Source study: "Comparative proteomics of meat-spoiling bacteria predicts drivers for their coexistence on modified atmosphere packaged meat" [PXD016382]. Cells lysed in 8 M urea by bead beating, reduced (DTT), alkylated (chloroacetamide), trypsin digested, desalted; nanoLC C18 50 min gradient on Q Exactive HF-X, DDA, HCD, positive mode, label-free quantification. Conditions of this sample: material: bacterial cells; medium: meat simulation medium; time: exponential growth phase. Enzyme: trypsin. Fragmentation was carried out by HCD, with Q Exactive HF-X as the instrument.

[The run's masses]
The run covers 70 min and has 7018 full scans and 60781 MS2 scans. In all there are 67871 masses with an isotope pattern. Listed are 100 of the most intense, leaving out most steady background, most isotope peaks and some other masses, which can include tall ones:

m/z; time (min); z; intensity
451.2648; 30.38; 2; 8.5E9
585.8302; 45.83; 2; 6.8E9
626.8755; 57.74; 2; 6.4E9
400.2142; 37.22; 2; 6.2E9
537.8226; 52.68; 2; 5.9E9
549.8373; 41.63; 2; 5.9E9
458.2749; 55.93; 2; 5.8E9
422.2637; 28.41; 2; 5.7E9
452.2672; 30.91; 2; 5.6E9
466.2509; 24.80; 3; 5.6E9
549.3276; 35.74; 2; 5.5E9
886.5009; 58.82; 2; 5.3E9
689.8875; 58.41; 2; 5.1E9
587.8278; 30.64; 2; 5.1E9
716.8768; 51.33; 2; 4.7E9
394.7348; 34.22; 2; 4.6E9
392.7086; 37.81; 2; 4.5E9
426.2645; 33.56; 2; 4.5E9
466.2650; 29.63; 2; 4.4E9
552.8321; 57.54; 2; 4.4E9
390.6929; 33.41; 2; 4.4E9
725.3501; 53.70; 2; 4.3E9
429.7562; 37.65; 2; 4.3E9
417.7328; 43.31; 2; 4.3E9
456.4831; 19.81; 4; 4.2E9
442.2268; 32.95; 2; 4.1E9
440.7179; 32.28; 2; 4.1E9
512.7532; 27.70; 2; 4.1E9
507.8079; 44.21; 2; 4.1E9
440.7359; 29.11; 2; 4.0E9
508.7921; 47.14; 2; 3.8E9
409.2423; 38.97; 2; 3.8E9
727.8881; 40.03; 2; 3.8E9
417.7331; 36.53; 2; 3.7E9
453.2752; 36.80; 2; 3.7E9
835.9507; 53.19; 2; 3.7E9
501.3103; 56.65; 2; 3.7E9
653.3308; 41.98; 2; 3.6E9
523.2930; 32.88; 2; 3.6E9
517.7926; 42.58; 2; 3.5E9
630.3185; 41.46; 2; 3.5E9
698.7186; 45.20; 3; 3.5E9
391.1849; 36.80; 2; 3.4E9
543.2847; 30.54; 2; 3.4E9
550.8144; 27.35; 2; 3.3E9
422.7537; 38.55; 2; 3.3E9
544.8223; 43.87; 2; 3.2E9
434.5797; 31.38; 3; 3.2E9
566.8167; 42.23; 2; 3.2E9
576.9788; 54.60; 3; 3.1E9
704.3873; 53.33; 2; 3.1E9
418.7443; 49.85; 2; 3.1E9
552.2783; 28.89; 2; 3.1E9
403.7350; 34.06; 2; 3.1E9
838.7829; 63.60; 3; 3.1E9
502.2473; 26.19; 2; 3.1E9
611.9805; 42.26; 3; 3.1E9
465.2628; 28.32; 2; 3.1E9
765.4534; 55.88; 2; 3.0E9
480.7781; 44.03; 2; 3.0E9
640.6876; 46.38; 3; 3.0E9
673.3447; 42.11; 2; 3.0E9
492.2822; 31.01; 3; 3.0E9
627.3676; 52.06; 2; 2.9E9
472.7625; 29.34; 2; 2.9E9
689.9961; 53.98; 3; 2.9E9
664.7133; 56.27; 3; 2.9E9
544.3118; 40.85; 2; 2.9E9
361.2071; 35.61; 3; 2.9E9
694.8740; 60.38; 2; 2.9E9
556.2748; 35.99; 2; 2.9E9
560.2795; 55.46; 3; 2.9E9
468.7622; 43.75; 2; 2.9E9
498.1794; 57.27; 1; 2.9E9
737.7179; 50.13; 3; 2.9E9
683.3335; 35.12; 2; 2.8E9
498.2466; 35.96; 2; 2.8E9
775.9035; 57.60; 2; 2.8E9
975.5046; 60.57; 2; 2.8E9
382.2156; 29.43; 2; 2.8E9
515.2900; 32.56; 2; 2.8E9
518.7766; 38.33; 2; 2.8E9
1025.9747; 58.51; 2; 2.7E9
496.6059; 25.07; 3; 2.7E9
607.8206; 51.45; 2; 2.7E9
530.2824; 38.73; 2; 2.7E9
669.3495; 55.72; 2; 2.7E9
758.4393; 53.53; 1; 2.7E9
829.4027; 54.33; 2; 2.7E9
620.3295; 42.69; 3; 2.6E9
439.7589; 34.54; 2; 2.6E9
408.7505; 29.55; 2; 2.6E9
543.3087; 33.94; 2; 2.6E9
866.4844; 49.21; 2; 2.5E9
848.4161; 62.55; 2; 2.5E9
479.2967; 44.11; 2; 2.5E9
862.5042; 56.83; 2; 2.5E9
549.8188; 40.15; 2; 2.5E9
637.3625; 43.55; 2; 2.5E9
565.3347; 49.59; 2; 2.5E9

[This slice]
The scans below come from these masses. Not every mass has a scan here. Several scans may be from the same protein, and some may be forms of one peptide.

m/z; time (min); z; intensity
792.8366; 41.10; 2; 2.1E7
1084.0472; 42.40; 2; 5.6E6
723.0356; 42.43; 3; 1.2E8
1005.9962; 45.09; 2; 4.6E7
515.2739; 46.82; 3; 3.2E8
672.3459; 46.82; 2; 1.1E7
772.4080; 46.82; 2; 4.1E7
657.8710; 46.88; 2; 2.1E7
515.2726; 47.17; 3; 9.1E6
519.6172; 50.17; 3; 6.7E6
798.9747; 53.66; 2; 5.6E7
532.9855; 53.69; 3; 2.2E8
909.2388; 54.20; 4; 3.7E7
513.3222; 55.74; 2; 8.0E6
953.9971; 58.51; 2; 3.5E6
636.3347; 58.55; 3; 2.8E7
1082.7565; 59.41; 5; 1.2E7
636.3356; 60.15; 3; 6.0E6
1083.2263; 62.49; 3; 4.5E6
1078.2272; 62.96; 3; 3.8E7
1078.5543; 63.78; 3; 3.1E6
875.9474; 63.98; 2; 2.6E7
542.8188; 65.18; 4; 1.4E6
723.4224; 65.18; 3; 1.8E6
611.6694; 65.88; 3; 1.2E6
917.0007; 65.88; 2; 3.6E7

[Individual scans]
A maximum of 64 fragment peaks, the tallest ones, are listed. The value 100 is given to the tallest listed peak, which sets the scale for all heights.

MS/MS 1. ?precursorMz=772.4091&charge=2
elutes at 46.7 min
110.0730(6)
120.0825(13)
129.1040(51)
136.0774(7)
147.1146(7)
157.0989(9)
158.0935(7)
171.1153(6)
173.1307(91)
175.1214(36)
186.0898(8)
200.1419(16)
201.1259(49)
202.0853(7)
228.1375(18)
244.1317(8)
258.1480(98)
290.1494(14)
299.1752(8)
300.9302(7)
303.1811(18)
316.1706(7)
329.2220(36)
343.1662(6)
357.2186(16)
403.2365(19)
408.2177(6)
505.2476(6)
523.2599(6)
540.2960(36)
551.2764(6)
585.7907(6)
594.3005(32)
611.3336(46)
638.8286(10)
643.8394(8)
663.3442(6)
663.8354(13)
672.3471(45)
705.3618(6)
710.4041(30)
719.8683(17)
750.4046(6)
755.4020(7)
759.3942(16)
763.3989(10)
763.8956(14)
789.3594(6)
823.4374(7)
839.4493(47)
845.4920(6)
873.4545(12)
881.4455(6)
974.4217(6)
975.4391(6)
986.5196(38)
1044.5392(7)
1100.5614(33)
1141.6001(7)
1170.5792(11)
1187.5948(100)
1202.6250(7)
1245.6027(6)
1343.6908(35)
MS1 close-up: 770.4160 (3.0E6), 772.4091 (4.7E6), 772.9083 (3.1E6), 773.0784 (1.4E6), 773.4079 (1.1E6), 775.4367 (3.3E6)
Peak assignments: {"immonium H": 110.0730, "immonium F": 120.0825, "internal GV-28": 129.1040, "internal GV": 157.0989, "y1-17": 158.0935, "internal IG": 171.1153, "a2": 173.1307, "y1": 175.1214, "b2": 201.1259, "internal SN": 202.0853, "internal GVS": 244.1317, "b3": 258.1480, "y2": 290.1494, "a4": 329.2220, "b4": 357.2186, "y3": 403.2365, "y4": 540.2960, "y10-17^2": 585.7907, "y10^2": 594.3005, "y5": 611.3336, "y11^2": 643.8394, "y12-18^2": 663.3442, "y12-17^2": 663.8354, "y12^2": 672.3471, "b7": 705.3618, "y6": 710.4041, "precursor-18^2": 763.3989, "precursor-17^2": 763.8956, "y7": 839.4493, "y8": 986.5196, "y9": 1100.5614, "y10-17": 1170.5792, "y10": 1187.5948, "y12": 1343.6908}
Possible sequences:
1) SIGVSNFEVAHLDR | 0.99

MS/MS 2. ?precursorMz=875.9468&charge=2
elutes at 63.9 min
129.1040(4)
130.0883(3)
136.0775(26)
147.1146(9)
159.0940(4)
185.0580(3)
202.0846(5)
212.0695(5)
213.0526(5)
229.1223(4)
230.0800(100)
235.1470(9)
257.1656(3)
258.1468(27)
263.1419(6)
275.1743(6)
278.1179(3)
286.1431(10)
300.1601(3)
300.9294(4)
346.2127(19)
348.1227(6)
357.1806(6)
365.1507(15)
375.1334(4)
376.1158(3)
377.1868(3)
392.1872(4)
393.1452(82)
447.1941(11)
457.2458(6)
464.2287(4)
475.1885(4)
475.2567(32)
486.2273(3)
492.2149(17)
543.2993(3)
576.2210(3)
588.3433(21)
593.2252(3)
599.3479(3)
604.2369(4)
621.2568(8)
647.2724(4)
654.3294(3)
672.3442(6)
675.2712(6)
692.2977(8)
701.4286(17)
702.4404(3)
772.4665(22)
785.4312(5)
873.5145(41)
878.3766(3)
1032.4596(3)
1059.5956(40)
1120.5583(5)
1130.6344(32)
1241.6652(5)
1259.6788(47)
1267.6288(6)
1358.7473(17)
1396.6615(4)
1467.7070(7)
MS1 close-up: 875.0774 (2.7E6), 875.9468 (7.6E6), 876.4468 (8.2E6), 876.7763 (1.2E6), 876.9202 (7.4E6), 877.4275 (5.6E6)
Peak assignments: {"y1-18": 129.1040, "y1-17": 130.0883, "immonium Y": 136.0775, "y1": 147.1146, "immonium W": 159.0940, "a2": 202.0846, "b2-18": 212.0695, "b2-17": 213.0526, "internal VE": 229.1223, "b2": 230.0800, "internal YV-28": 235.1470, "y2-18": 257.1656, "y2-17": 258.1468, "internal YV": 263.1419, "y2": 275.1743, "internal NY": 278.1179, "internal VEA": 300.1601, "y3": 346.2127, "a3": 365.1507, "b3-18": 375.1334, "b3-17": 376.1158, "internal NYV": 377.1868, "internal YVE": 392.1872, "b3": 393.1452, "y4-18": 457.2458, "b4-17": 475.1885, "y4": 475.2567, "b4": 492.2149, "y5": 588.3433, "b5-17": 604.2369, "b5": 621.2568, "b6-17": 675.2712, "b6": 692.2977, "y6": 701.4286, "y7": 772.4665, "y8": 873.5145, "b7": 878.3766, "b9-18": 1032.4596, "y9": 1059.5956, "y10": 1130.6344, "y11-18": 1241.6652, "y11": 1259.6788, "y12": 1358.7473}
Possible sequences:
1) DNYVEAWTALIEAQK | 0.99

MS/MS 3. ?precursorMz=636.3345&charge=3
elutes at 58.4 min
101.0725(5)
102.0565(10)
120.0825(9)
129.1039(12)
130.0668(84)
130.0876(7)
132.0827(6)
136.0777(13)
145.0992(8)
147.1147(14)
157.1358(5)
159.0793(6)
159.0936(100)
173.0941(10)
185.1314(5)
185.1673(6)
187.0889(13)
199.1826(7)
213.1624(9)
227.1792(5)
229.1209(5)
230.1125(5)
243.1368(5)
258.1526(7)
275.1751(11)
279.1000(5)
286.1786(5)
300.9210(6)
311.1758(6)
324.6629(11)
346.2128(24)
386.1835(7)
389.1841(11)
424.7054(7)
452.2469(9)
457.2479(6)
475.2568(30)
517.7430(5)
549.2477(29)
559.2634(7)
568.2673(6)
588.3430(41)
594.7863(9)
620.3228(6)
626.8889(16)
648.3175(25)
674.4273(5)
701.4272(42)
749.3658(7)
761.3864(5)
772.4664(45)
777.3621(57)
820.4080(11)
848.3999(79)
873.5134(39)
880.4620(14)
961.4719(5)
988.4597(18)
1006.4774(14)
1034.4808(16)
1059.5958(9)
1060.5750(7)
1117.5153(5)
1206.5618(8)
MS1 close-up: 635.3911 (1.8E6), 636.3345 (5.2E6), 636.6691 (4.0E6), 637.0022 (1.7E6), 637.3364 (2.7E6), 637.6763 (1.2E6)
Against scan 2, the neutral mass is about 156.10 Da heavier. Shared peaks include scan 2's y2, y3, y4, y5, y6, y7, y8 and y9. Shifted by that mass: scan 2's b2 to 386.1835 (b3 here), b3 to 549.2477 (b4 here), b4 to 648.3175 (b5 here), b5 to 777.3621 (b6 here), b6 to 848.3999 (b7 here).
Peak assignments: {"immonium Q": 101.0725, "immonium E": 102.0565, "y1-18": 129.1039, "y1-17": 130.0876, "immonium Y": 136.0777, "internal TA-28": 145.0992, "y1": 147.1147, "internal AL-28": 157.1358, "immonium W": 159.0936, "internal TA": 173.0941, "internal AL": 185.1314, "internal LI-28": 199.1826, "internal LI": 227.1792, "internal VE": 229.1209, "internal IE": 243.1368, "y2": 275.1751, "internal TAL": 286.1786, "b5^2": 324.6629, "y3": 346.2128, "b3": 386.1835, "b6^2": 389.1841, "b7^2": 424.7054, "y4-18": 457.2479, "y4": 475.2568, "b8^2": 517.7430, "b4": 549.2477, "b9-18^2": 559.2634, "b9^2": 568.2673, "y5": 588.3430, "b10-18^2": 594.7863, "a5": 620.3228, "b5": 648.3175, "y6": 701.4272, "a6": 749.3658, "y7": 772.4664, "b6": 777.3621, "a7": 820.4080, "b7": 848.3999, "y8": 873.5134, "b8": 1034.4808, "y9": 1059.5958, "b9-18": 1117.5153, "b10": 1206.5618}
Possible sequences:
1) RDNYVEAWTALIEAQK | 0.99

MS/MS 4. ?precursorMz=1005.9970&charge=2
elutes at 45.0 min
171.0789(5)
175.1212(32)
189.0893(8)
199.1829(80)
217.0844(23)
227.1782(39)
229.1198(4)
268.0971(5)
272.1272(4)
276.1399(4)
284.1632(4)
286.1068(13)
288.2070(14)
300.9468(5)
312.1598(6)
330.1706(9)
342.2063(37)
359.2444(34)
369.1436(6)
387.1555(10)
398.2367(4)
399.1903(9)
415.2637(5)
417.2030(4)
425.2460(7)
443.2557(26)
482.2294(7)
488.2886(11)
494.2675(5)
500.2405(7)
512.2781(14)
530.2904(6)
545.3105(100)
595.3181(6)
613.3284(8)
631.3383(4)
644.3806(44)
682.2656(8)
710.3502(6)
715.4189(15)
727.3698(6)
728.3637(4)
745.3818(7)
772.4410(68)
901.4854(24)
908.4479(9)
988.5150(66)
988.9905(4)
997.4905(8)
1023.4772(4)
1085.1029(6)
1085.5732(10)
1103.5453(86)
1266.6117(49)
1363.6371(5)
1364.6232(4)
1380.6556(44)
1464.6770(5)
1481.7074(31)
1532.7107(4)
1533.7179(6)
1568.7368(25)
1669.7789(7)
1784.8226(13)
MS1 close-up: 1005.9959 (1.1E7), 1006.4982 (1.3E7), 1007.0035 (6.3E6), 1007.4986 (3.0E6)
Peak assignments: {"internal TS-18": 171.0789, "y1": 175.1212, "internal TS": 189.0893, "a2": 199.1829, "internal DT": 217.0844, "b2": 227.1782, "internal ID": 229.1198, "y2": 288.2070, "internal IDT-18": 312.1598, "internal IDT": 330.1706, "b3": 342.2063, "y3": 359.2444, "a4": 415.2637, "internal IDTS": 417.2030, "b4-18": 425.2460, "b4": 443.2557, "y4": 488.2886, "b5-18": 512.2781, "b5": 530.2904, "y5": 545.3105, "b6-18": 613.3284, "b6": 631.3383, "y6": 644.3806, "y7": 715.4189, "b7-18": 727.3698, "b7": 745.3818, "y8": 772.4410, "y9": 901.4854, "b8": 908.4479, "y10": 988.5150, "precursor-17^2": 997.4905, "b9": 1023.4772, "y11": 1103.5453, "y12": 1266.6117, "y13-17": 1363.6371, "y13": 1380.6556, "y14-17": 1464.6770, "y14": 1481.7074, "y15": 1568.7368, "y16": 1669.7789, "y17": 1784.8226}
Possible sequences:
1) LIDTSTNYDSEGAVGEAIR | 0.99

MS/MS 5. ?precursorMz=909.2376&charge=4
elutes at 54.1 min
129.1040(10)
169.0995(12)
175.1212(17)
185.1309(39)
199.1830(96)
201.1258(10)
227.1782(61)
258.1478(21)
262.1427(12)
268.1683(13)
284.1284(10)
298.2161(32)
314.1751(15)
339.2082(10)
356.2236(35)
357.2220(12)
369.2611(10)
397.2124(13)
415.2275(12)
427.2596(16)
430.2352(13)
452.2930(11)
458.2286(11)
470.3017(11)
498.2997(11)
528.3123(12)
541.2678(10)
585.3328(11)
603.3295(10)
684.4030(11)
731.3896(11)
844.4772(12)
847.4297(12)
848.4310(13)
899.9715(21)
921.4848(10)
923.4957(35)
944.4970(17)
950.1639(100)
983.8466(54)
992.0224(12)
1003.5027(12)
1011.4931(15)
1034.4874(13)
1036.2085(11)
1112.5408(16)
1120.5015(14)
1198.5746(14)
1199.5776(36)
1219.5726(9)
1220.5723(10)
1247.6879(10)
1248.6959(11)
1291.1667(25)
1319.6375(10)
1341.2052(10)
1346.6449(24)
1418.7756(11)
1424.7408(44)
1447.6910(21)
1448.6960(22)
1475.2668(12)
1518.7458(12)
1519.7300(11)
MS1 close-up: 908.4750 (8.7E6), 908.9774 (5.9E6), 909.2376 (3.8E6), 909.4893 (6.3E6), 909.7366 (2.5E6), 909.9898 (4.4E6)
Peak assignments: {"internal PA": 169.0995, "y1": 175.1212, "a2": 199.1830, "internal VT": 201.1258, "b2": 227.1782, "internal TGV": 258.1478, "internal PAV": 268.1683, "internal IEA": 314.1751, "b3": 356.2236, "internal IEAT": 415.2275, "b4": 427.2596, "b5": 528.3123, "b6": 585.3328, "y5": 603.3295, "b7": 684.4030, "y6": 731.3896, "y7": 844.4772, "y15^2": 923.4957, "y24^3": 950.1639, "y25^3": 983.8466, "y16^2": 992.0224, "y21^2": 1291.1667, "y24^2": 1424.7408, "y25^2": 1475.2668}
Possible sequences:
1) IIEATGVTPAVNQNEIHPYWIQNSLLQANKDR as its M+1 isotope | 0.90

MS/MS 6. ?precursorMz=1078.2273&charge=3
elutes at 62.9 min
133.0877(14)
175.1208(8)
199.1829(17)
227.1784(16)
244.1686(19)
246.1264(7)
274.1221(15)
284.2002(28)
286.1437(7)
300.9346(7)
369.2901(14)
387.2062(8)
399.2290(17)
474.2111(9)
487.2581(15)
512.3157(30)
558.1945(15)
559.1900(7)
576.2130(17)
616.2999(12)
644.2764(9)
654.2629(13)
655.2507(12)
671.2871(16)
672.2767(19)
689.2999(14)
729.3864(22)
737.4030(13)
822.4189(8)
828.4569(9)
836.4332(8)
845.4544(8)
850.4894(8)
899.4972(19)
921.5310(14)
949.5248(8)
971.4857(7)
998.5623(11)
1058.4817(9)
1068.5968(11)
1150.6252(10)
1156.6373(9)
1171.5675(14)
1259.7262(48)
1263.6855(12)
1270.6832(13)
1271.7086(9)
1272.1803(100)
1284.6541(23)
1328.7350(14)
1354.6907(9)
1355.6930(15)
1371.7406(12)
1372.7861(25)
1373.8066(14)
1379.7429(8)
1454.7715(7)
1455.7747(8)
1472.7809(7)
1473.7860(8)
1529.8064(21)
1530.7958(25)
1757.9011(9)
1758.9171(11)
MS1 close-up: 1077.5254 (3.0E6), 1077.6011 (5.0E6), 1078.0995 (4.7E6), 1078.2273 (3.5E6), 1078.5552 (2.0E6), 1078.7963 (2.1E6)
Peak assignments: {"y1": 175.1208, "b5-17": 559.1900, "b5": 576.2130, "b6-18": 671.2871, "b6-17": 672.2767, "b6": 689.2999, "y6": 737.4030, "y7": 850.4894, "y8": 921.5310, "y19^2": 1068.5968, "y11": 1259.7262, "y22-17^2": 1263.6855, "y22^2": 1272.1803, "y23^2": 1328.7350}
Possible sequences:
1) MDNNTLPFYNLNDGHILPQIALGTYQIR as its M+1 isotope | 0.90

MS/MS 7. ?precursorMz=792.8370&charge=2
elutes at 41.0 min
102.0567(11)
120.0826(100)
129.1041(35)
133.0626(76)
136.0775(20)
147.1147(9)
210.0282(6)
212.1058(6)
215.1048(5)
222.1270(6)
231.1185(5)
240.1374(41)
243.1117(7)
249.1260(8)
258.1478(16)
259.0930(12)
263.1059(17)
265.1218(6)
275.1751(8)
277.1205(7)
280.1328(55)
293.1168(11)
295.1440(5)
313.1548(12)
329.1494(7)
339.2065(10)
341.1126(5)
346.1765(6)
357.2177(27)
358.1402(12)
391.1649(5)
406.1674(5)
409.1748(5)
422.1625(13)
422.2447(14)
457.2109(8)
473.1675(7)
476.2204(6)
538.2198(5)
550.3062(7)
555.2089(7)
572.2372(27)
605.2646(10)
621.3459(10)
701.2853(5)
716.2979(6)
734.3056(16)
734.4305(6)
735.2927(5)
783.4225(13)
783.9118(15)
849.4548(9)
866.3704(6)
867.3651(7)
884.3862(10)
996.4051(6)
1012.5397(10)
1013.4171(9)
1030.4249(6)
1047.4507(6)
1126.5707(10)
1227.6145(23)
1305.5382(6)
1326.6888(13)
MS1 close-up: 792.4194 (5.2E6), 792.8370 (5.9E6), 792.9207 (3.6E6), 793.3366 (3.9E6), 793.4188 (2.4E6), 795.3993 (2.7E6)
Peak assignments: {"immonium E": 102.0567, "immonium F": 120.0826, "y1": 133.0626, "immonium Y": 136.0775, "internal PN": 212.1058, "b2": 215.1048, "internal NQ": 243.1117, "internal EF-28": 249.1260, "internal EE": 259.0930, "y2-17": 263.1059, "internal TY": 265.1218, "internal EF": 277.1205, "y2": 280.1328, "internal YE": 293.1168, "internal PNT-18": 295.1440, "internal PNT": 313.1548, "b3": 329.1494, "internal DNQ": 358.1402, "y3-18": 391.1649, "internal EEF": 406.1674, "y3": 409.1748, "internal YEE": 422.1625, "b4": 457.2109, "internal DNQD": 473.1675, "internal PNTY": 476.2204, "y4": 538.2198, "b5-17": 555.2089, "b5": 572.2372, "internal PNTYE": 605.2646, "y5": 701.2853, "internal PNTYEE": 734.3056, "b8-18": 866.3704, "b8-17": 867.3651, "b8": 884.3862, "y8-17": 996.4051, "b9-17": 1030.4249, "b9": 1047.4507, "b11": 1305.5382}
Possible sequences:
1) VDNQDPNTYEEFN | 0.99
Likely interfering peptide: EKVTNYDLAQFQK (2+), giving y1 147.1147, b2 258.1478, y2 275.1751, b3 357.2177, y3 422.2447, y4 550.3062, y5 621.3459, y6 734.4305, y7 849.4548, y9 1126.5707, y10 1227.6145, y11 1326.6888

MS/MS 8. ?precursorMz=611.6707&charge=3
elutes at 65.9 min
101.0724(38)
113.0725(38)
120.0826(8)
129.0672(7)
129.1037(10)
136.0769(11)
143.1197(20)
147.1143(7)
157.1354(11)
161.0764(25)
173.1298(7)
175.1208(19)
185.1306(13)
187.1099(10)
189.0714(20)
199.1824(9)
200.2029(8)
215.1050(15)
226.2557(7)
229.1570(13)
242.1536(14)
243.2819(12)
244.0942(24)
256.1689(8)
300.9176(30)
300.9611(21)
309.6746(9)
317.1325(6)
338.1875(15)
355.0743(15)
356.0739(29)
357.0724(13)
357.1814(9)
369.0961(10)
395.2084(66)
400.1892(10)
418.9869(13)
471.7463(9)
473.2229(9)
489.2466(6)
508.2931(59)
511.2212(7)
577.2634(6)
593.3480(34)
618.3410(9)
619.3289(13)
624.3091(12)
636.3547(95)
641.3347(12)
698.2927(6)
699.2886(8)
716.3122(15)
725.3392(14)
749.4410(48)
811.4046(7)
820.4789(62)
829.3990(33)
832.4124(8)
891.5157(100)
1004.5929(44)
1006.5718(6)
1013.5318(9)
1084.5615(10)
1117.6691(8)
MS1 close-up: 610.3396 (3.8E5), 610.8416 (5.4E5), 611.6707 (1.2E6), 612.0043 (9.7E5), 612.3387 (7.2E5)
Peak assignments: {"immonium Q": 101.0724, "immonium Y": 136.0769, "internal LA-28": 157.1354, "a2": 161.0764, "y1": 175.1208, "internal LA": 185.1306, "internal VD-28": 187.1099, "b2": 189.0714, "internal VD": 215.1050, "internal QI": 242.1536, "internal DQ": 244.0942, "internal LAA": 256.1689, "b3": 317.1325, "y2": 338.1875, "internal DQI": 357.1814, "y3": 395.2084, "internal QGVD": 400.1892, "b5": 473.2229, "y4": 508.2931, "y5-17": 619.3289, "y5": 636.3547, "b7-17": 699.2886, "b7": 716.3122, "y6": 749.4410, "y7": 820.4789, "b8": 829.3990, "y8": 891.5157, "y9": 1004.5929, "b10": 1013.5318, "b11": 1084.5615}
Possible sequences:
1) GMQGVDQILAAIQIGYR | 0.99

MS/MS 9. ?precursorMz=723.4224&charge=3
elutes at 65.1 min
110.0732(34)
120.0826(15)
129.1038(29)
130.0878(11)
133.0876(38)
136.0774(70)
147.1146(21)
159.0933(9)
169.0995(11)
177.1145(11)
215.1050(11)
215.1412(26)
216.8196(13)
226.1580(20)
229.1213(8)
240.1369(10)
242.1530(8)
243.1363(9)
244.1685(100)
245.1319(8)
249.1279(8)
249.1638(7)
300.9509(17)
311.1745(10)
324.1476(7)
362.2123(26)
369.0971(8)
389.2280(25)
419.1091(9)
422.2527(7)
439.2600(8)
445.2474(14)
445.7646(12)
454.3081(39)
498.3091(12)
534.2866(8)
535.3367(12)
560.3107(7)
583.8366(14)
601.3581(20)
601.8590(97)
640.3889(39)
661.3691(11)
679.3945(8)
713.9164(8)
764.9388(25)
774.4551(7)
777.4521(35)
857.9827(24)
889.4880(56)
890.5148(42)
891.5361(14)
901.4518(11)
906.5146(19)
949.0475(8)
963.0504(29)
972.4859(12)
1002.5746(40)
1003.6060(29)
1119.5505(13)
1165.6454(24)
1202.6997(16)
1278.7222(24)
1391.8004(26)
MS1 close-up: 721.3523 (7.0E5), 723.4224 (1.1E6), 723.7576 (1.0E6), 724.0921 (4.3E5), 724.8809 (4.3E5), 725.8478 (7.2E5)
Peak assignments: {"immonium H": 110.0732, "y1-18": 129.1038, "y1-17": 130.0878, "immonium Y": 136.0774, "y1": 147.1146, "immonium W": 159.0933, "y2-18": 226.1580, "internal LD": 229.1213, "y2": 244.1685, "internal HW": 324.1476, "y6^2": 389.2280, "b7^2": 445.2474, "y4": 454.3081, "b4": 498.3091, "internal IHWP": 534.2866, "y5": 640.3889, "b5": 661.3691, "b12^2": 764.9388, "b6": 774.4551, "y6": 777.4521, "b13^2": 857.9827, "b7": 889.4880, "b14^2": 906.5146, "b15^2": 963.0504, "b8": 1002.5746, "b9": 1165.6454, "b10": 1278.7222, "b11": 1391.8004}
Possible sequences:
1) LRLDYLDLYLIHWPLPK | 0.99

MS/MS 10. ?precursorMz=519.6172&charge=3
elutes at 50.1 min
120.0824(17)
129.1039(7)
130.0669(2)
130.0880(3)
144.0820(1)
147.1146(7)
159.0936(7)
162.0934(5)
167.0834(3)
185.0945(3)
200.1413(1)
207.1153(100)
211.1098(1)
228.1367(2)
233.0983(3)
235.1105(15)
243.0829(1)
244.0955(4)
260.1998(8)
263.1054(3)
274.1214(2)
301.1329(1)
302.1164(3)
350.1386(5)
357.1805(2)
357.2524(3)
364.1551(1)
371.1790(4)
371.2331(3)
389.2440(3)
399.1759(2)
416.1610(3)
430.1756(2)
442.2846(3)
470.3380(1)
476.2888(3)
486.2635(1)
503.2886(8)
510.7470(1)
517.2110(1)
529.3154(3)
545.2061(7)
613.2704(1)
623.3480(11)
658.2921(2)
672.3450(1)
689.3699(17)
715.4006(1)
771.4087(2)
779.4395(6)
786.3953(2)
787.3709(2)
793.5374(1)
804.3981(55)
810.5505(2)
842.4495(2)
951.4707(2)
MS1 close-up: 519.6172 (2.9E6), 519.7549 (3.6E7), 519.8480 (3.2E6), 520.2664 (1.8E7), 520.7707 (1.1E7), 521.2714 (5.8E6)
Peak assignments: {"immonium W": 159.0936, "y4": 442.2846, "y5": 529.3154, "y6": 715.4006, "b7": 771.4087, "b8": 842.4495}
Possible sequences:
1) DRGIVTEAWSPLGR | 0.90
Likely interfering peptide: SFDWNELK (2+), giving y1 147.1146, b2 235.1105, y2 260.1998, b3 350.1386, y3 389.2440, y4 503.2886, y5 689.3699, y6 804.3981, y7 951.4707

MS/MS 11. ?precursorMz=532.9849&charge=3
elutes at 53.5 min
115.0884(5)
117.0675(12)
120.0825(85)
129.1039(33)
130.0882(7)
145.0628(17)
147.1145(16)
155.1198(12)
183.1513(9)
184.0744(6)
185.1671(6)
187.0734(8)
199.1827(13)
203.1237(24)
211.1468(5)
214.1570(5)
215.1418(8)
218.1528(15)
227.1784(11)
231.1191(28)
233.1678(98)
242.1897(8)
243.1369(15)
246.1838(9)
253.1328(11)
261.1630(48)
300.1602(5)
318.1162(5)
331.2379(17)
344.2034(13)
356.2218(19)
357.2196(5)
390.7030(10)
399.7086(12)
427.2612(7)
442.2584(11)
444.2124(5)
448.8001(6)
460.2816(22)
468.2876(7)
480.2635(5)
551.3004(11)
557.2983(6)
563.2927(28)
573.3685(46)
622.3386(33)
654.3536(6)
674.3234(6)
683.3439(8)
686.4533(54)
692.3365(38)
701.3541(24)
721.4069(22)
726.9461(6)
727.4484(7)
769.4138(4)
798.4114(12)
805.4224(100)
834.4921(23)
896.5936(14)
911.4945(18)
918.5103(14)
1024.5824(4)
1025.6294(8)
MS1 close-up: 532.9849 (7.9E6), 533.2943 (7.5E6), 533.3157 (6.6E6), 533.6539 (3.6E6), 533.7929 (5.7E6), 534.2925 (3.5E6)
Peak assignments: {"a2": 117.0675, "y1-18": 129.1039, "y1-17": 130.0882, "b2": 145.0628, "y1": 147.1145, "b3-18": 184.0744, "y2": 218.1528, "internal GEL": 300.1602, "y3": 331.2379, "internal ILE": 356.2218, "b8-18^2": 390.7030, "b8^2": 399.7086, "internal LELA": 427.2612, "b5": 444.2124, "y8^2": 448.8001, "y4": 460.2816, "internal LKEP": 468.2876, "y5": 573.3685, "b7-18": 683.3439, "y6": 686.4533, "b7": 701.3541, "y13^2": 726.9461, "y13^2+i": 727.4484, "b8": 798.4114, "y8": 896.5936, "b9": 911.4945, "b10": 1024.5824, "y9": 1025.6294}
Possible sequences:
1) GSGELKEPIILELAK | 0.99
Likely interfering peptide: FLLEGMEVK (2+), giving y2 246.1838, b2 261.1630, y5 563.2927, y6 692.3365, y7 805.4224, y8 918.5103

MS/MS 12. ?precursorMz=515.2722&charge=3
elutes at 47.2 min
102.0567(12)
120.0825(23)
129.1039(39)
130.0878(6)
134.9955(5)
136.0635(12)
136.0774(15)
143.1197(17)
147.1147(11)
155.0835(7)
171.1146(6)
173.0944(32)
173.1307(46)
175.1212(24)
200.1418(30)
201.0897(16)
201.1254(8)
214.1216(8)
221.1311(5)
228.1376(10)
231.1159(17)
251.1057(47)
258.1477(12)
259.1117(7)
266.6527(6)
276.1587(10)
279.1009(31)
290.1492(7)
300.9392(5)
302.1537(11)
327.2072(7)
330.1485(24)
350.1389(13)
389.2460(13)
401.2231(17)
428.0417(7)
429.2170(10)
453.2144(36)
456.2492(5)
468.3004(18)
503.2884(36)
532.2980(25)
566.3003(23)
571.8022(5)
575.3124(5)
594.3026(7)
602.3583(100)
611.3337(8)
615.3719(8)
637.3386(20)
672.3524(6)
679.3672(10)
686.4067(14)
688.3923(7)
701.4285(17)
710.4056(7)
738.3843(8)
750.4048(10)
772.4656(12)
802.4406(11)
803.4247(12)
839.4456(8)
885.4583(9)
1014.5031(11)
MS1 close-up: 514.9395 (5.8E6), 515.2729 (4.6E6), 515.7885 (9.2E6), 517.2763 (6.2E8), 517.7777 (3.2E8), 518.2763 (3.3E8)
The same neutral mass as scan 1, in a different charge state and at about the same time. Recurring here: that scan's b3, y1, y2, y5, y6, y7, y10^2 and y12^2.
Peak assignments: {"immonium E": 102.0567, "immonium F": 120.0825, "a2": 173.1307, "y1": 175.1212, "b2": 201.1254, "b3": 258.1477, "y2": 290.1492, "y10^2": 594.3026, "y5": 611.3337, "y12^2": 672.3524, "y6": 710.4056, "y7": 839.4456}
Possible sequences:
1) SIGVSNFEVAHLDR | 0.90
Likely interfering peptide: AESLKEFTAIYDR (3+), giving b2 201.0897, y3 453.2144, y4 566.3003, y5 637.3386, y6 738.3843, y7 885.4583, y8 1014.5031

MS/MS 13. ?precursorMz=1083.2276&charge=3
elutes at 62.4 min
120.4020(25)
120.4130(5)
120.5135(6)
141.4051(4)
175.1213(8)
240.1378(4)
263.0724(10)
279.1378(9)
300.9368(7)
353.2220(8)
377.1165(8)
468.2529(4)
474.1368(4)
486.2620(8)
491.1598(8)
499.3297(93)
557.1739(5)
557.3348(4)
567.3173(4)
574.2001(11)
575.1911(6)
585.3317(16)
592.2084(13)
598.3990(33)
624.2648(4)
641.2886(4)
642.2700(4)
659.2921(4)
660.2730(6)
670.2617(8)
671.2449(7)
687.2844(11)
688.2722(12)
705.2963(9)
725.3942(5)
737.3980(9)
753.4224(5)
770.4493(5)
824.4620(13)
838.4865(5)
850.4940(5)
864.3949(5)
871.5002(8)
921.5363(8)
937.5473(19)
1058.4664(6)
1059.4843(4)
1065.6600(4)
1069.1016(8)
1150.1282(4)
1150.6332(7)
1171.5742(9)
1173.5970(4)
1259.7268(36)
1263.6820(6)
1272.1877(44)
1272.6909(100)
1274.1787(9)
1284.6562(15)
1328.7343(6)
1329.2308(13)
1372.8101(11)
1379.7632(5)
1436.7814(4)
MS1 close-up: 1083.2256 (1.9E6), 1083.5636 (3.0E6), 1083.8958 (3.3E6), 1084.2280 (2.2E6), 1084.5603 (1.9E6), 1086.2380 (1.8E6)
Peak assignments: {"y1": 175.1213, "b2": 263.0724, "b3": 377.1165, "b4-17": 474.1368, "b4": 491.1598, "b5-18": 574.2001, "b5": 592.2084, "b6-18": 687.2844, "b6-17": 688.2722, "b6": 705.2963, "y6": 737.3980, "y7": 850.4940, "y8": 921.5363, "y20^2": 1150.1282, "y20^2+i": 1150.6332, "y11": 1259.7268, "y22-17^2": 1263.6820, "y22^2": 1272.1877, "y22^2+i": 1272.6909, "b23^2": 1284.6562, "y23^2": 1328.7343, "y23^2+i": 1329.2308, "y12": 1372.8101}
Possible sequences:
1) M(ox)DNNTLPFYNLNDGHILPQIALGTYQIR | 0.90

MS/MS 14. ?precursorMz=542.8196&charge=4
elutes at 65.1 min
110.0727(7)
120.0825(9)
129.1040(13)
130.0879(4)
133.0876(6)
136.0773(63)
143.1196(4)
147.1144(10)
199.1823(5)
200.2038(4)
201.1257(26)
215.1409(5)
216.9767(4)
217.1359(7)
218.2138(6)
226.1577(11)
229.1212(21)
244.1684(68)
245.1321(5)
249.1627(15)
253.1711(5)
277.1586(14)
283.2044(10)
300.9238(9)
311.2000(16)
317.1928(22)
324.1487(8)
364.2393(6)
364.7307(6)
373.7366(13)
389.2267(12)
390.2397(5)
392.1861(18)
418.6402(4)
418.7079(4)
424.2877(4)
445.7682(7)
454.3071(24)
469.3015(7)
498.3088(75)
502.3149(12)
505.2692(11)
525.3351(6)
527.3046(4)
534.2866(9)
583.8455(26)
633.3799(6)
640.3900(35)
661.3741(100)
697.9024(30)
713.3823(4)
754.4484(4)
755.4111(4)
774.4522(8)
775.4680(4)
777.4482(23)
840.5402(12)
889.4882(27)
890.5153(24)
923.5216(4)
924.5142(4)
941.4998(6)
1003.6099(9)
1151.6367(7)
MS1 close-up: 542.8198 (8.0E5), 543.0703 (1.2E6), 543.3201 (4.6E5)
The same neutral mass as scan 9, at another charge and at about the same time. Recurring here: scan 9's b6, b7, y1, y2, y4, y5, y6 and y6^2.
Peak assignments: {"immonium H": 110.0727, "y1-18": 129.1040, "y1-17": 130.0879, "immonium Y": 136.0773, "y1": 147.1144, "internal LD-28": 201.1257, "y2-18": 226.1577, "internal LD": 229.1212, "y2": 244.1684, "internal YL-28": 249.1627, "b2-17": 253.1711, "internal YL": 277.1586, "internal HW": 324.1487, "internal LIH": 364.2393, "y6^2": 389.2267, "internal LYL": 390.2397, "internal LDY": 392.1861, "y7^2": 445.7682, "y4": 454.3071, "b4": 498.3088, "y8^2": 502.3149, "internal LDYL": 505.2692, "internal YLIH": 527.3046, "internal IHWP": 534.2866, "y9^2": 583.8455, "a5": 633.3799, "y5": 640.3900, "b5": 661.3741, "y11^2": 697.9024, "y12^2": 754.4484, "b6": 774.4522, "y6": 777.4482, "b7": 889.4882, "y8": 1003.6099}
Possible sequences:
1) LRLDYLDLYLIHWPLPK | 0.99

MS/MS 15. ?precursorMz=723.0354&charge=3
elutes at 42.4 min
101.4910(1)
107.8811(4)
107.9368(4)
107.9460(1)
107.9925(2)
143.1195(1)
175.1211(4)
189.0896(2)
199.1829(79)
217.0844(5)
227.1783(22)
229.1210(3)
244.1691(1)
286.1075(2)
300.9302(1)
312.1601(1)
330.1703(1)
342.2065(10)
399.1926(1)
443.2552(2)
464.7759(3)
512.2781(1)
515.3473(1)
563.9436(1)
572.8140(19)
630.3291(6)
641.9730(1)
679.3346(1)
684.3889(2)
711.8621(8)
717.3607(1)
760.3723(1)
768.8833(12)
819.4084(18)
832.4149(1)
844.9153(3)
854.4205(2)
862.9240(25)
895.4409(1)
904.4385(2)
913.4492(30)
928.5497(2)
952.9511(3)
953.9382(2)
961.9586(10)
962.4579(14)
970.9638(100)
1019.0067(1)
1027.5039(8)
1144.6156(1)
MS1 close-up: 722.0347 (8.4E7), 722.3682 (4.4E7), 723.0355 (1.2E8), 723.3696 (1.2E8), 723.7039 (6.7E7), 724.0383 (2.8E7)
Compared with scan 4, the neutral mass is about 156.10 Da heavier. Shared peaks include that scan's b2, b3, b4 and y1. Shifted by that mass: scan 4's y3 to 515.3473 (y4 here), y8 to 928.5497 (y9 here), y10 to 1144.6156 (y11 here).
Peak assignments: {"y1": 175.1211, "internal TS": 189.0896, "a2": 199.1829, "internal DT": 217.0844, "b2": 227.1783, "internal ID": 229.1210, "internal IDT-18": 312.1601, "internal IDT": 330.1703, "b3": 342.2065, "b4": 443.2552, "y9^2": 464.7759, "b5-18": 512.2781, "y4": 515.3473, "y11^2": 572.8140, "y12^2": 630.3291, "y6-17": 684.3889, "y13^2": 711.8621, "precursor-17^3": 717.3607, "y14-17^2": 760.3723, "y14^2": 768.8833, "y15^2": 819.4084, "y16^2": 862.9240, "y17-18^2": 904.4385, "y17^2": 913.4492, "y9": 928.5497, "y18-18^2": 961.9586, "y18-17^2": 962.4579, "y18^2": 970.9638, "y19^2": 1027.5039, "y11": 1144.6156}
Possible sequences:
1) LIDTSTNYDSEGAVGEAIRR | 0.99

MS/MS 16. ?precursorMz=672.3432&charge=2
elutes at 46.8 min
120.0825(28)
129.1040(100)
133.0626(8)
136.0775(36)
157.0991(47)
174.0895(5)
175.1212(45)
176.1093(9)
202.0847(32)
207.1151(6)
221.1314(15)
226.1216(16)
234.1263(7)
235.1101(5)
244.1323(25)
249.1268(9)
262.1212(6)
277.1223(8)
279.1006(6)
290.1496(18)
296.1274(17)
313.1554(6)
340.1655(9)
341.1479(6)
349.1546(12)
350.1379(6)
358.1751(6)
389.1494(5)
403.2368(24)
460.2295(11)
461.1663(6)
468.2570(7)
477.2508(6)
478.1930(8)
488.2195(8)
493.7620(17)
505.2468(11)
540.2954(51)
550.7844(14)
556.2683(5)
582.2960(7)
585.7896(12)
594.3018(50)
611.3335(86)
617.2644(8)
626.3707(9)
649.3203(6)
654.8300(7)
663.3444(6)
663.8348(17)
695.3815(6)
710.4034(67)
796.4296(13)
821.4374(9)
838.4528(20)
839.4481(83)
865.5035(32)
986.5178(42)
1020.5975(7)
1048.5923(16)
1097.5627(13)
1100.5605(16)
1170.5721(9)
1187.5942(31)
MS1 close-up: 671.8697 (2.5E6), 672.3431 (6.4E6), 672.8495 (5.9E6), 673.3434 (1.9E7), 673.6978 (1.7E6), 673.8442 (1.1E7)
Compared with scan 12, this peptide measures about 200.12 Da lighter. Recurring here: that scan's y1, y2, y5, y6, y7 and y10^2.
Peak assignments: {"immonium F": 120.0825, "a2": 129.1040, "b2": 157.0991, "internal SN-28": 174.0895, "y1": 175.1212, "internal SN": 202.0847, "b3-18": 226.1216, "internal NF-28": 234.1263, "b3": 244.1323, "internal FE-28": 249.1268, "internal NF": 262.1212, "internal FE": 277.1223, "y2": 290.1496, "b4-18": 340.1655, "b4-17": 341.1479, "internal SNF": 349.1546, "b4": 358.1751, "y3": 403.2368, "a5": 477.2508, "b5-17": 488.2195, "y8^2": 493.7620, "b5": 505.2468, "y4": 540.2954, "y9^2": 550.7844, "y10-17^2": 585.7896, "y10^2": 594.3018, "y5": 611.3335, "b6-17": 617.2644, "precursor-18^2": 663.3444, "precursor-17^2": 663.8348, "y6": 710.4034, "y7-18": 821.4374, "y7": 839.4481, "y8": 986.5178, "y9": 1100.5605, "y10-17": 1170.5721, "y10": 1187.5942}
Possible sequences:
1) GVSNFEVAHLDR | 0.99

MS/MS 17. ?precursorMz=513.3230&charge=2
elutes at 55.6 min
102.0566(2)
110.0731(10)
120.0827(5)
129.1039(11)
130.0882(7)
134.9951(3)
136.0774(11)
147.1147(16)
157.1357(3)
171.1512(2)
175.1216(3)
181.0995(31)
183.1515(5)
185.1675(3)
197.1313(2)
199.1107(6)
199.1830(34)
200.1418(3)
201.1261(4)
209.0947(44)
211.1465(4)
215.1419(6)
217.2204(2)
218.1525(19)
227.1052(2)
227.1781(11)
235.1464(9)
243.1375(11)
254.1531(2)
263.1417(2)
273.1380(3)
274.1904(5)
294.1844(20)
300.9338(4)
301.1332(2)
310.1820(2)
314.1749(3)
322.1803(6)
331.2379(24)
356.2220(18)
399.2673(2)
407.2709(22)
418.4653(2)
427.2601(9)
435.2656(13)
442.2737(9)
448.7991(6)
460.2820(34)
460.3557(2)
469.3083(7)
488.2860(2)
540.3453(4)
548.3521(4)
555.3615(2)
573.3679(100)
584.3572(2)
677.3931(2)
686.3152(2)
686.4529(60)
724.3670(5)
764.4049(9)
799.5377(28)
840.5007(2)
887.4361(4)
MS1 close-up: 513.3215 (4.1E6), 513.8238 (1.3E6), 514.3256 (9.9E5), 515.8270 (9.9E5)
Against scan 11, this peptide measures about 571.30 Da lighter. Shared peaks include that scan's y1, y2, y3, y4, y5, y6 and y8^2. Moved by the same mass: scan 11's b8 to 227.1052 (b2 here).
Peak assignments: {"a1": 102.0566, "y1-18": 129.1039, "y1-17": 130.0882, "y1": 147.1147, "internal PI-28": 183.1515, "a2": 199.1107, "internal II-28": 199.1830, "y2-18": 200.1418, "y2-17": 201.1261, "b2-18": 209.0947, "internal PI": 211.1465, "internal LE-28": 215.1419, "y2": 218.1525, "b2": 227.1052, "internal II": 227.1781, "internal LE": 243.1375, "internal ELA": 314.1749, "b3-18": 322.1803, "y3": 331.2379, "internal ILE": 356.2220, "internal LELA": 427.2601, "b4-18": 435.2656, "y4-18": 442.2737, "y8^2": 448.7991, "y4": 460.2820, "internal IILE": 469.3083, "b5-18": 548.3521, "y5-18": 555.3615, "y5": 573.3679, "b6-18": 677.3931, "y6": 686.4529, "y7": 799.5377}
Possible sequences:
1) EPIILELAK | 0.99

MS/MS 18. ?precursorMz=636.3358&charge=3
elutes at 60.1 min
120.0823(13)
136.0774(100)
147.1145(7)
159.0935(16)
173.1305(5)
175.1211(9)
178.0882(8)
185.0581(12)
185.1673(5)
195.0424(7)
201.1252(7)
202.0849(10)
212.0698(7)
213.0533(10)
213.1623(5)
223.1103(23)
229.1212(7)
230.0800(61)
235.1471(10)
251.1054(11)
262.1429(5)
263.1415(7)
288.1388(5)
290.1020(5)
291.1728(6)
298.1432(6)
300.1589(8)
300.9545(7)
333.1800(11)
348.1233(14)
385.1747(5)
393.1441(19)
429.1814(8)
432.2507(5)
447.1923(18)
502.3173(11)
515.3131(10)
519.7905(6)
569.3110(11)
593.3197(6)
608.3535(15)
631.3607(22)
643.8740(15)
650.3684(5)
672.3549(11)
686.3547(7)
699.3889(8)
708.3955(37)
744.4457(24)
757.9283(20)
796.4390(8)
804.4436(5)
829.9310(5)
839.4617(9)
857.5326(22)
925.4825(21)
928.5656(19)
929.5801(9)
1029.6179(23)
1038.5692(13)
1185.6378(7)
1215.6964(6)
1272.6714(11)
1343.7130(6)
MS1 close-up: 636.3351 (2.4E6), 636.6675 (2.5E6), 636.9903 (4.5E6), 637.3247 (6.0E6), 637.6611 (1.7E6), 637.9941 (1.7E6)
Compared with scan 2, the neutral mass is about 156.11 Da heavier. The peaks in common include scan 2's b2 and b3. Shifted by that mass: scan 2's y3 to 502.3173 (y4 here), y4 to 631.3607 (y5 here), y5 to 744.4457 (y6 here), y6 to 857.5326 (y7 here), y7 to 928.5656 (y8 here).
Peak assignments: {"immonium Y": 136.0774, "immonium W": 159.0935, "y1": 175.1211, "internal VE-28": 201.1252, "a2": 202.0849, "b2-18": 212.0698, "b2-17": 213.0533, "internal VE": 229.1212, "b2": 230.0800, "internal YV-28": 235.1471, "internal YV": 263.1415, "internal WT": 288.1388, "internal VEA": 300.1589, "b3": 393.1441, "y4": 502.3173, "y9^2": 515.3131, "y10^2": 608.3535, "y5": 631.3607, "y11^2": 643.8740, "y12-18^2": 699.3889, "y12^2": 708.3955, "y6": 744.4457, "y13^2": 757.9283, "y14^2": 839.4617, "y7": 857.5326, "y8": 928.5656, "y9": 1029.6179, "y10": 1215.6964}
Possible sequences:
1) DNYVEAWTALIEAQKR | 0.99
Likely interfering peptide: YSDSLASFIENLHVADK (3+), giving y1 147.1145, b2 251.1054, y2 262.1429, y3 333.1800, y4 432.2507, y5 569.3110, y7 796.4390, y8 925.4825, y9 1038.5692, y10 1185.6378, y11 1272.6714, y12 1343.7130

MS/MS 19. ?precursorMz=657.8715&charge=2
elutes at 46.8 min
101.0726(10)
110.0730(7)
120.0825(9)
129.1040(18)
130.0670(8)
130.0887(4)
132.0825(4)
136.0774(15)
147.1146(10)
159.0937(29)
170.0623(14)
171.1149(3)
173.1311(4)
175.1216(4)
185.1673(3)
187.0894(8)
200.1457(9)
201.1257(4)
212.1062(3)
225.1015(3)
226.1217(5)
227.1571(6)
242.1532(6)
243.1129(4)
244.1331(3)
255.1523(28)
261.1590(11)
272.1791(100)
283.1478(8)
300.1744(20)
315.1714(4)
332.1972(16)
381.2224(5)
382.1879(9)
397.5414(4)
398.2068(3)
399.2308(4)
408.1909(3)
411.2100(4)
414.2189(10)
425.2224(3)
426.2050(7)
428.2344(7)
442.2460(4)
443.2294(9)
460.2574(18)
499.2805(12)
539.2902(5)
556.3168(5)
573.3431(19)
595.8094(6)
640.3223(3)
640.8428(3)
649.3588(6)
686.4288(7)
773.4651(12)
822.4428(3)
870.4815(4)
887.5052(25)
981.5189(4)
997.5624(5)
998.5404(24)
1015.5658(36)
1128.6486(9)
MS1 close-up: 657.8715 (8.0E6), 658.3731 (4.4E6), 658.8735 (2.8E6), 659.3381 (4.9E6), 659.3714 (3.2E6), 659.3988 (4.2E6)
Peak assignments: {"immonium Q": 101.0726, "y1-18": 129.1040, "y1-17": 130.0887, "y1": 147.1146, "immonium W": 159.0937, "internal SL-28": 173.1311, "internal SL": 201.1257, "internal IQ": 242.1532, "internal QN": 243.1129, "y2-17": 244.1331, "y2": 261.1590, "a2": 272.1791, "b2": 300.1744, "y3-17": 315.1714, "y3": 332.1972, "b3-17": 411.2100, "b3": 428.2344, "y4-18": 442.2460, "y4-17": 443.2294, "y4": 460.2574, "y9-18^2": 499.2805, "y5-17": 556.3168, "y5": 573.3431, "precursor-17^2": 649.3588, "y6": 686.4288, "y7": 773.4651, "y8-17": 870.4815, "y8": 887.5052, "y9-18": 997.5624, "y9-17": 998.5404, "y9": 1015.5658, "y10": 1128.6486}
Possible sequences:
1) WIQNSLLQANK | 0.99

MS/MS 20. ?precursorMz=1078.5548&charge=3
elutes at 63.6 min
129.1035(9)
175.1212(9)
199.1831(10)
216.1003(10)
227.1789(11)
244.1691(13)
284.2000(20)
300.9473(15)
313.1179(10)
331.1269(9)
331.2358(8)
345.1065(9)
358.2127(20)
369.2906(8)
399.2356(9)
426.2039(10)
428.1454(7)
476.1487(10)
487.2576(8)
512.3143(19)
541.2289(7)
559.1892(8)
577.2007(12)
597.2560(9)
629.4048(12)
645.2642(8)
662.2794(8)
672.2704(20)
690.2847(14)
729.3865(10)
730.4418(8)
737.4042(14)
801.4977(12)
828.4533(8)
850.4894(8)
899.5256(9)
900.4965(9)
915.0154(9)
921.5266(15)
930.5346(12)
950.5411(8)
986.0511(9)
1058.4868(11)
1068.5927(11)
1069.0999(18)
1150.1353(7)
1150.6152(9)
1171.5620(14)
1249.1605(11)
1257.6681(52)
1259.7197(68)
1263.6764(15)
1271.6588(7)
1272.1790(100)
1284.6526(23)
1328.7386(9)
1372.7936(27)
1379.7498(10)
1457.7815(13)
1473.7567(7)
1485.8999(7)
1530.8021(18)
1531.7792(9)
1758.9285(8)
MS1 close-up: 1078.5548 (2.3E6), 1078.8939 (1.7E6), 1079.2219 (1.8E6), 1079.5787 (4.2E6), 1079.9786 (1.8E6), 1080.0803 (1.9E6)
Peak assignments: {"y1": 175.1212, "internal IL-28": 199.1831, "internal IL": 227.1789, "internal NN(deam)T-18": 313.1179, "internal NN(deam)T": 331.1269, "internal DNN(deam)": 345.1065, "y3-17": 399.2356, "b4": 476.1487, "b5-18": 559.1892, "b5": 577.2007, "b6-18": 672.2704, "b6": 690.2847, "y6": 737.4042, "y7": 850.4894, "y8": 921.5266, "y19^2": 1068.5927, "y19^2+i": 1069.0999, "y20^2": 1150.1353, "y11": 1259.7197, "y22-17^2": 1263.6764, "y22^2": 1272.1790, "y23^2": 1328.7386, "y12": 1372.7936, "y13": 1485.8999}
Possible sequences:
1) MDNN(deam)TLPFYNLNDGHILPQIALGTYQIR as its M+1 isotope | 0.50
2) MDN(deam)NTLPFYNLNDGHILPQIALGTYQIR as its M+1 isotope | 0.40

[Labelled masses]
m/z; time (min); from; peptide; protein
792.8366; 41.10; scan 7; VDNQDPNTYEEFN; Aldo/keto reductase (A0AB35FZS0)
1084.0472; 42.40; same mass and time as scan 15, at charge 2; LIDTSTNYDSEGAVGEAIRR; Aldo/keto reductase (A0AB35FZS0)
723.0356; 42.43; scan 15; LIDTSTNYDSEGAVGEAIRR; Aldo/keto reductase (A0AB35FZS0)
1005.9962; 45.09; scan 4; LIDTSTNYDSEGAVGEAIR; Aldo/keto reductase (A0AB35FZS0)
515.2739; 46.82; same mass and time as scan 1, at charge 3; SIGVSNFEVAHLDR; Aldo/keto reductase (A0AB35FZS0)
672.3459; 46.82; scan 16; GVSNFEVAHLDR; Aldo/keto reductase (A0AB35FZS0)
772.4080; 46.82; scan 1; SIGVSNFEVAHLDR; Aldo/keto reductase (A0AB35FZS0)
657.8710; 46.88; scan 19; WIQNSLLQANK; Aldo/keto reductase (A0AB35FZS0)
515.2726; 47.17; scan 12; SIGVSNFEVAHLDR; Aldo/keto reductase (A0AB35FZS0)
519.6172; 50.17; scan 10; DRGIVTEAWSPLGR; Aldo/keto reductase (A0AB35FZS0)
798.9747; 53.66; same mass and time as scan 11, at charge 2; GSGELKEPIILELAK; Aldo/keto reductase (A0AB35FZS0)
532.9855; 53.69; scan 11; GSGELKEPIILELAK; Aldo/keto reductase (A0AB35FZS0)
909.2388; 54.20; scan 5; IIEATGVTPAVNQNEIHPYWIQNSLLQANKDR as its M+1 isotope; Aldo/keto reductase (A0AB35FZS0)
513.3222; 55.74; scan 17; EPIILELAK; Aldo/keto reductase (A0AB35FZS0)
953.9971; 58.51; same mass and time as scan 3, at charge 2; RDNYVEAWTALIEAQK; Aldo/keto reductase (A0AB35FZS0)
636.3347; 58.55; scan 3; RDNYVEAWTALIEAQK; Aldo/keto reductase (A0AB35FZS0)
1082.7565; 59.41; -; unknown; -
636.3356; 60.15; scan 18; DNYVEAWTALIEAQKR; Aldo/keto reductase (A0AB35FZS0)
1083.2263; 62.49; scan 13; M(ox)DNNTLPFYNLNDGHILPQIALGTYQIR; Aldo/keto reductase (A0AB35FZS0)
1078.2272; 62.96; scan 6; MDNNTLPFYNLNDGHILPQIALGTYQIR as its M+1 isotope; Aldo/keto reductase (A0AB35FZS0)
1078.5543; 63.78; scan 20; MDNN(deam)TLPFYNLNDGHILPQIALGTYQIR as its M+1 isotope (uncertain); Aldo/keto reductase (A0AB35FZS0)
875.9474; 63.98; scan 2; DNYVEAWTALIEAQK; Aldo/keto reductase (A0AB35FZS0)
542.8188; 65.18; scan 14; LRLDYLDLYLIHWPLPK; Aldo/keto reductase (A0AB35FZS0)
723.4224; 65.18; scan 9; LRLDYLDLYLIHWPLPK; Aldo/keto reductase (A0AB35FZS0)
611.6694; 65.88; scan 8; GMQGVDQILAAIQIGYR; Aldo/keto reductase (A0AB35FZS0)
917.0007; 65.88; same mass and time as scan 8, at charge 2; GMQGVDQILAAIQIGYR; Aldo/keto reductase (A0AB35FZS0)

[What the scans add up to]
- Scans 1, 2, 3, 4, 5, 6, 7, 8, 9, 10, 11, 12, 13, 14, 15, 16, 17, 18, 19 and 20: 16 peptides of Aldo/keto reductase (KII88_06155, A0AB35FZS0). These scans cover residues 1-65, 100-133, 138-210 and 270-282 of its 282 residues.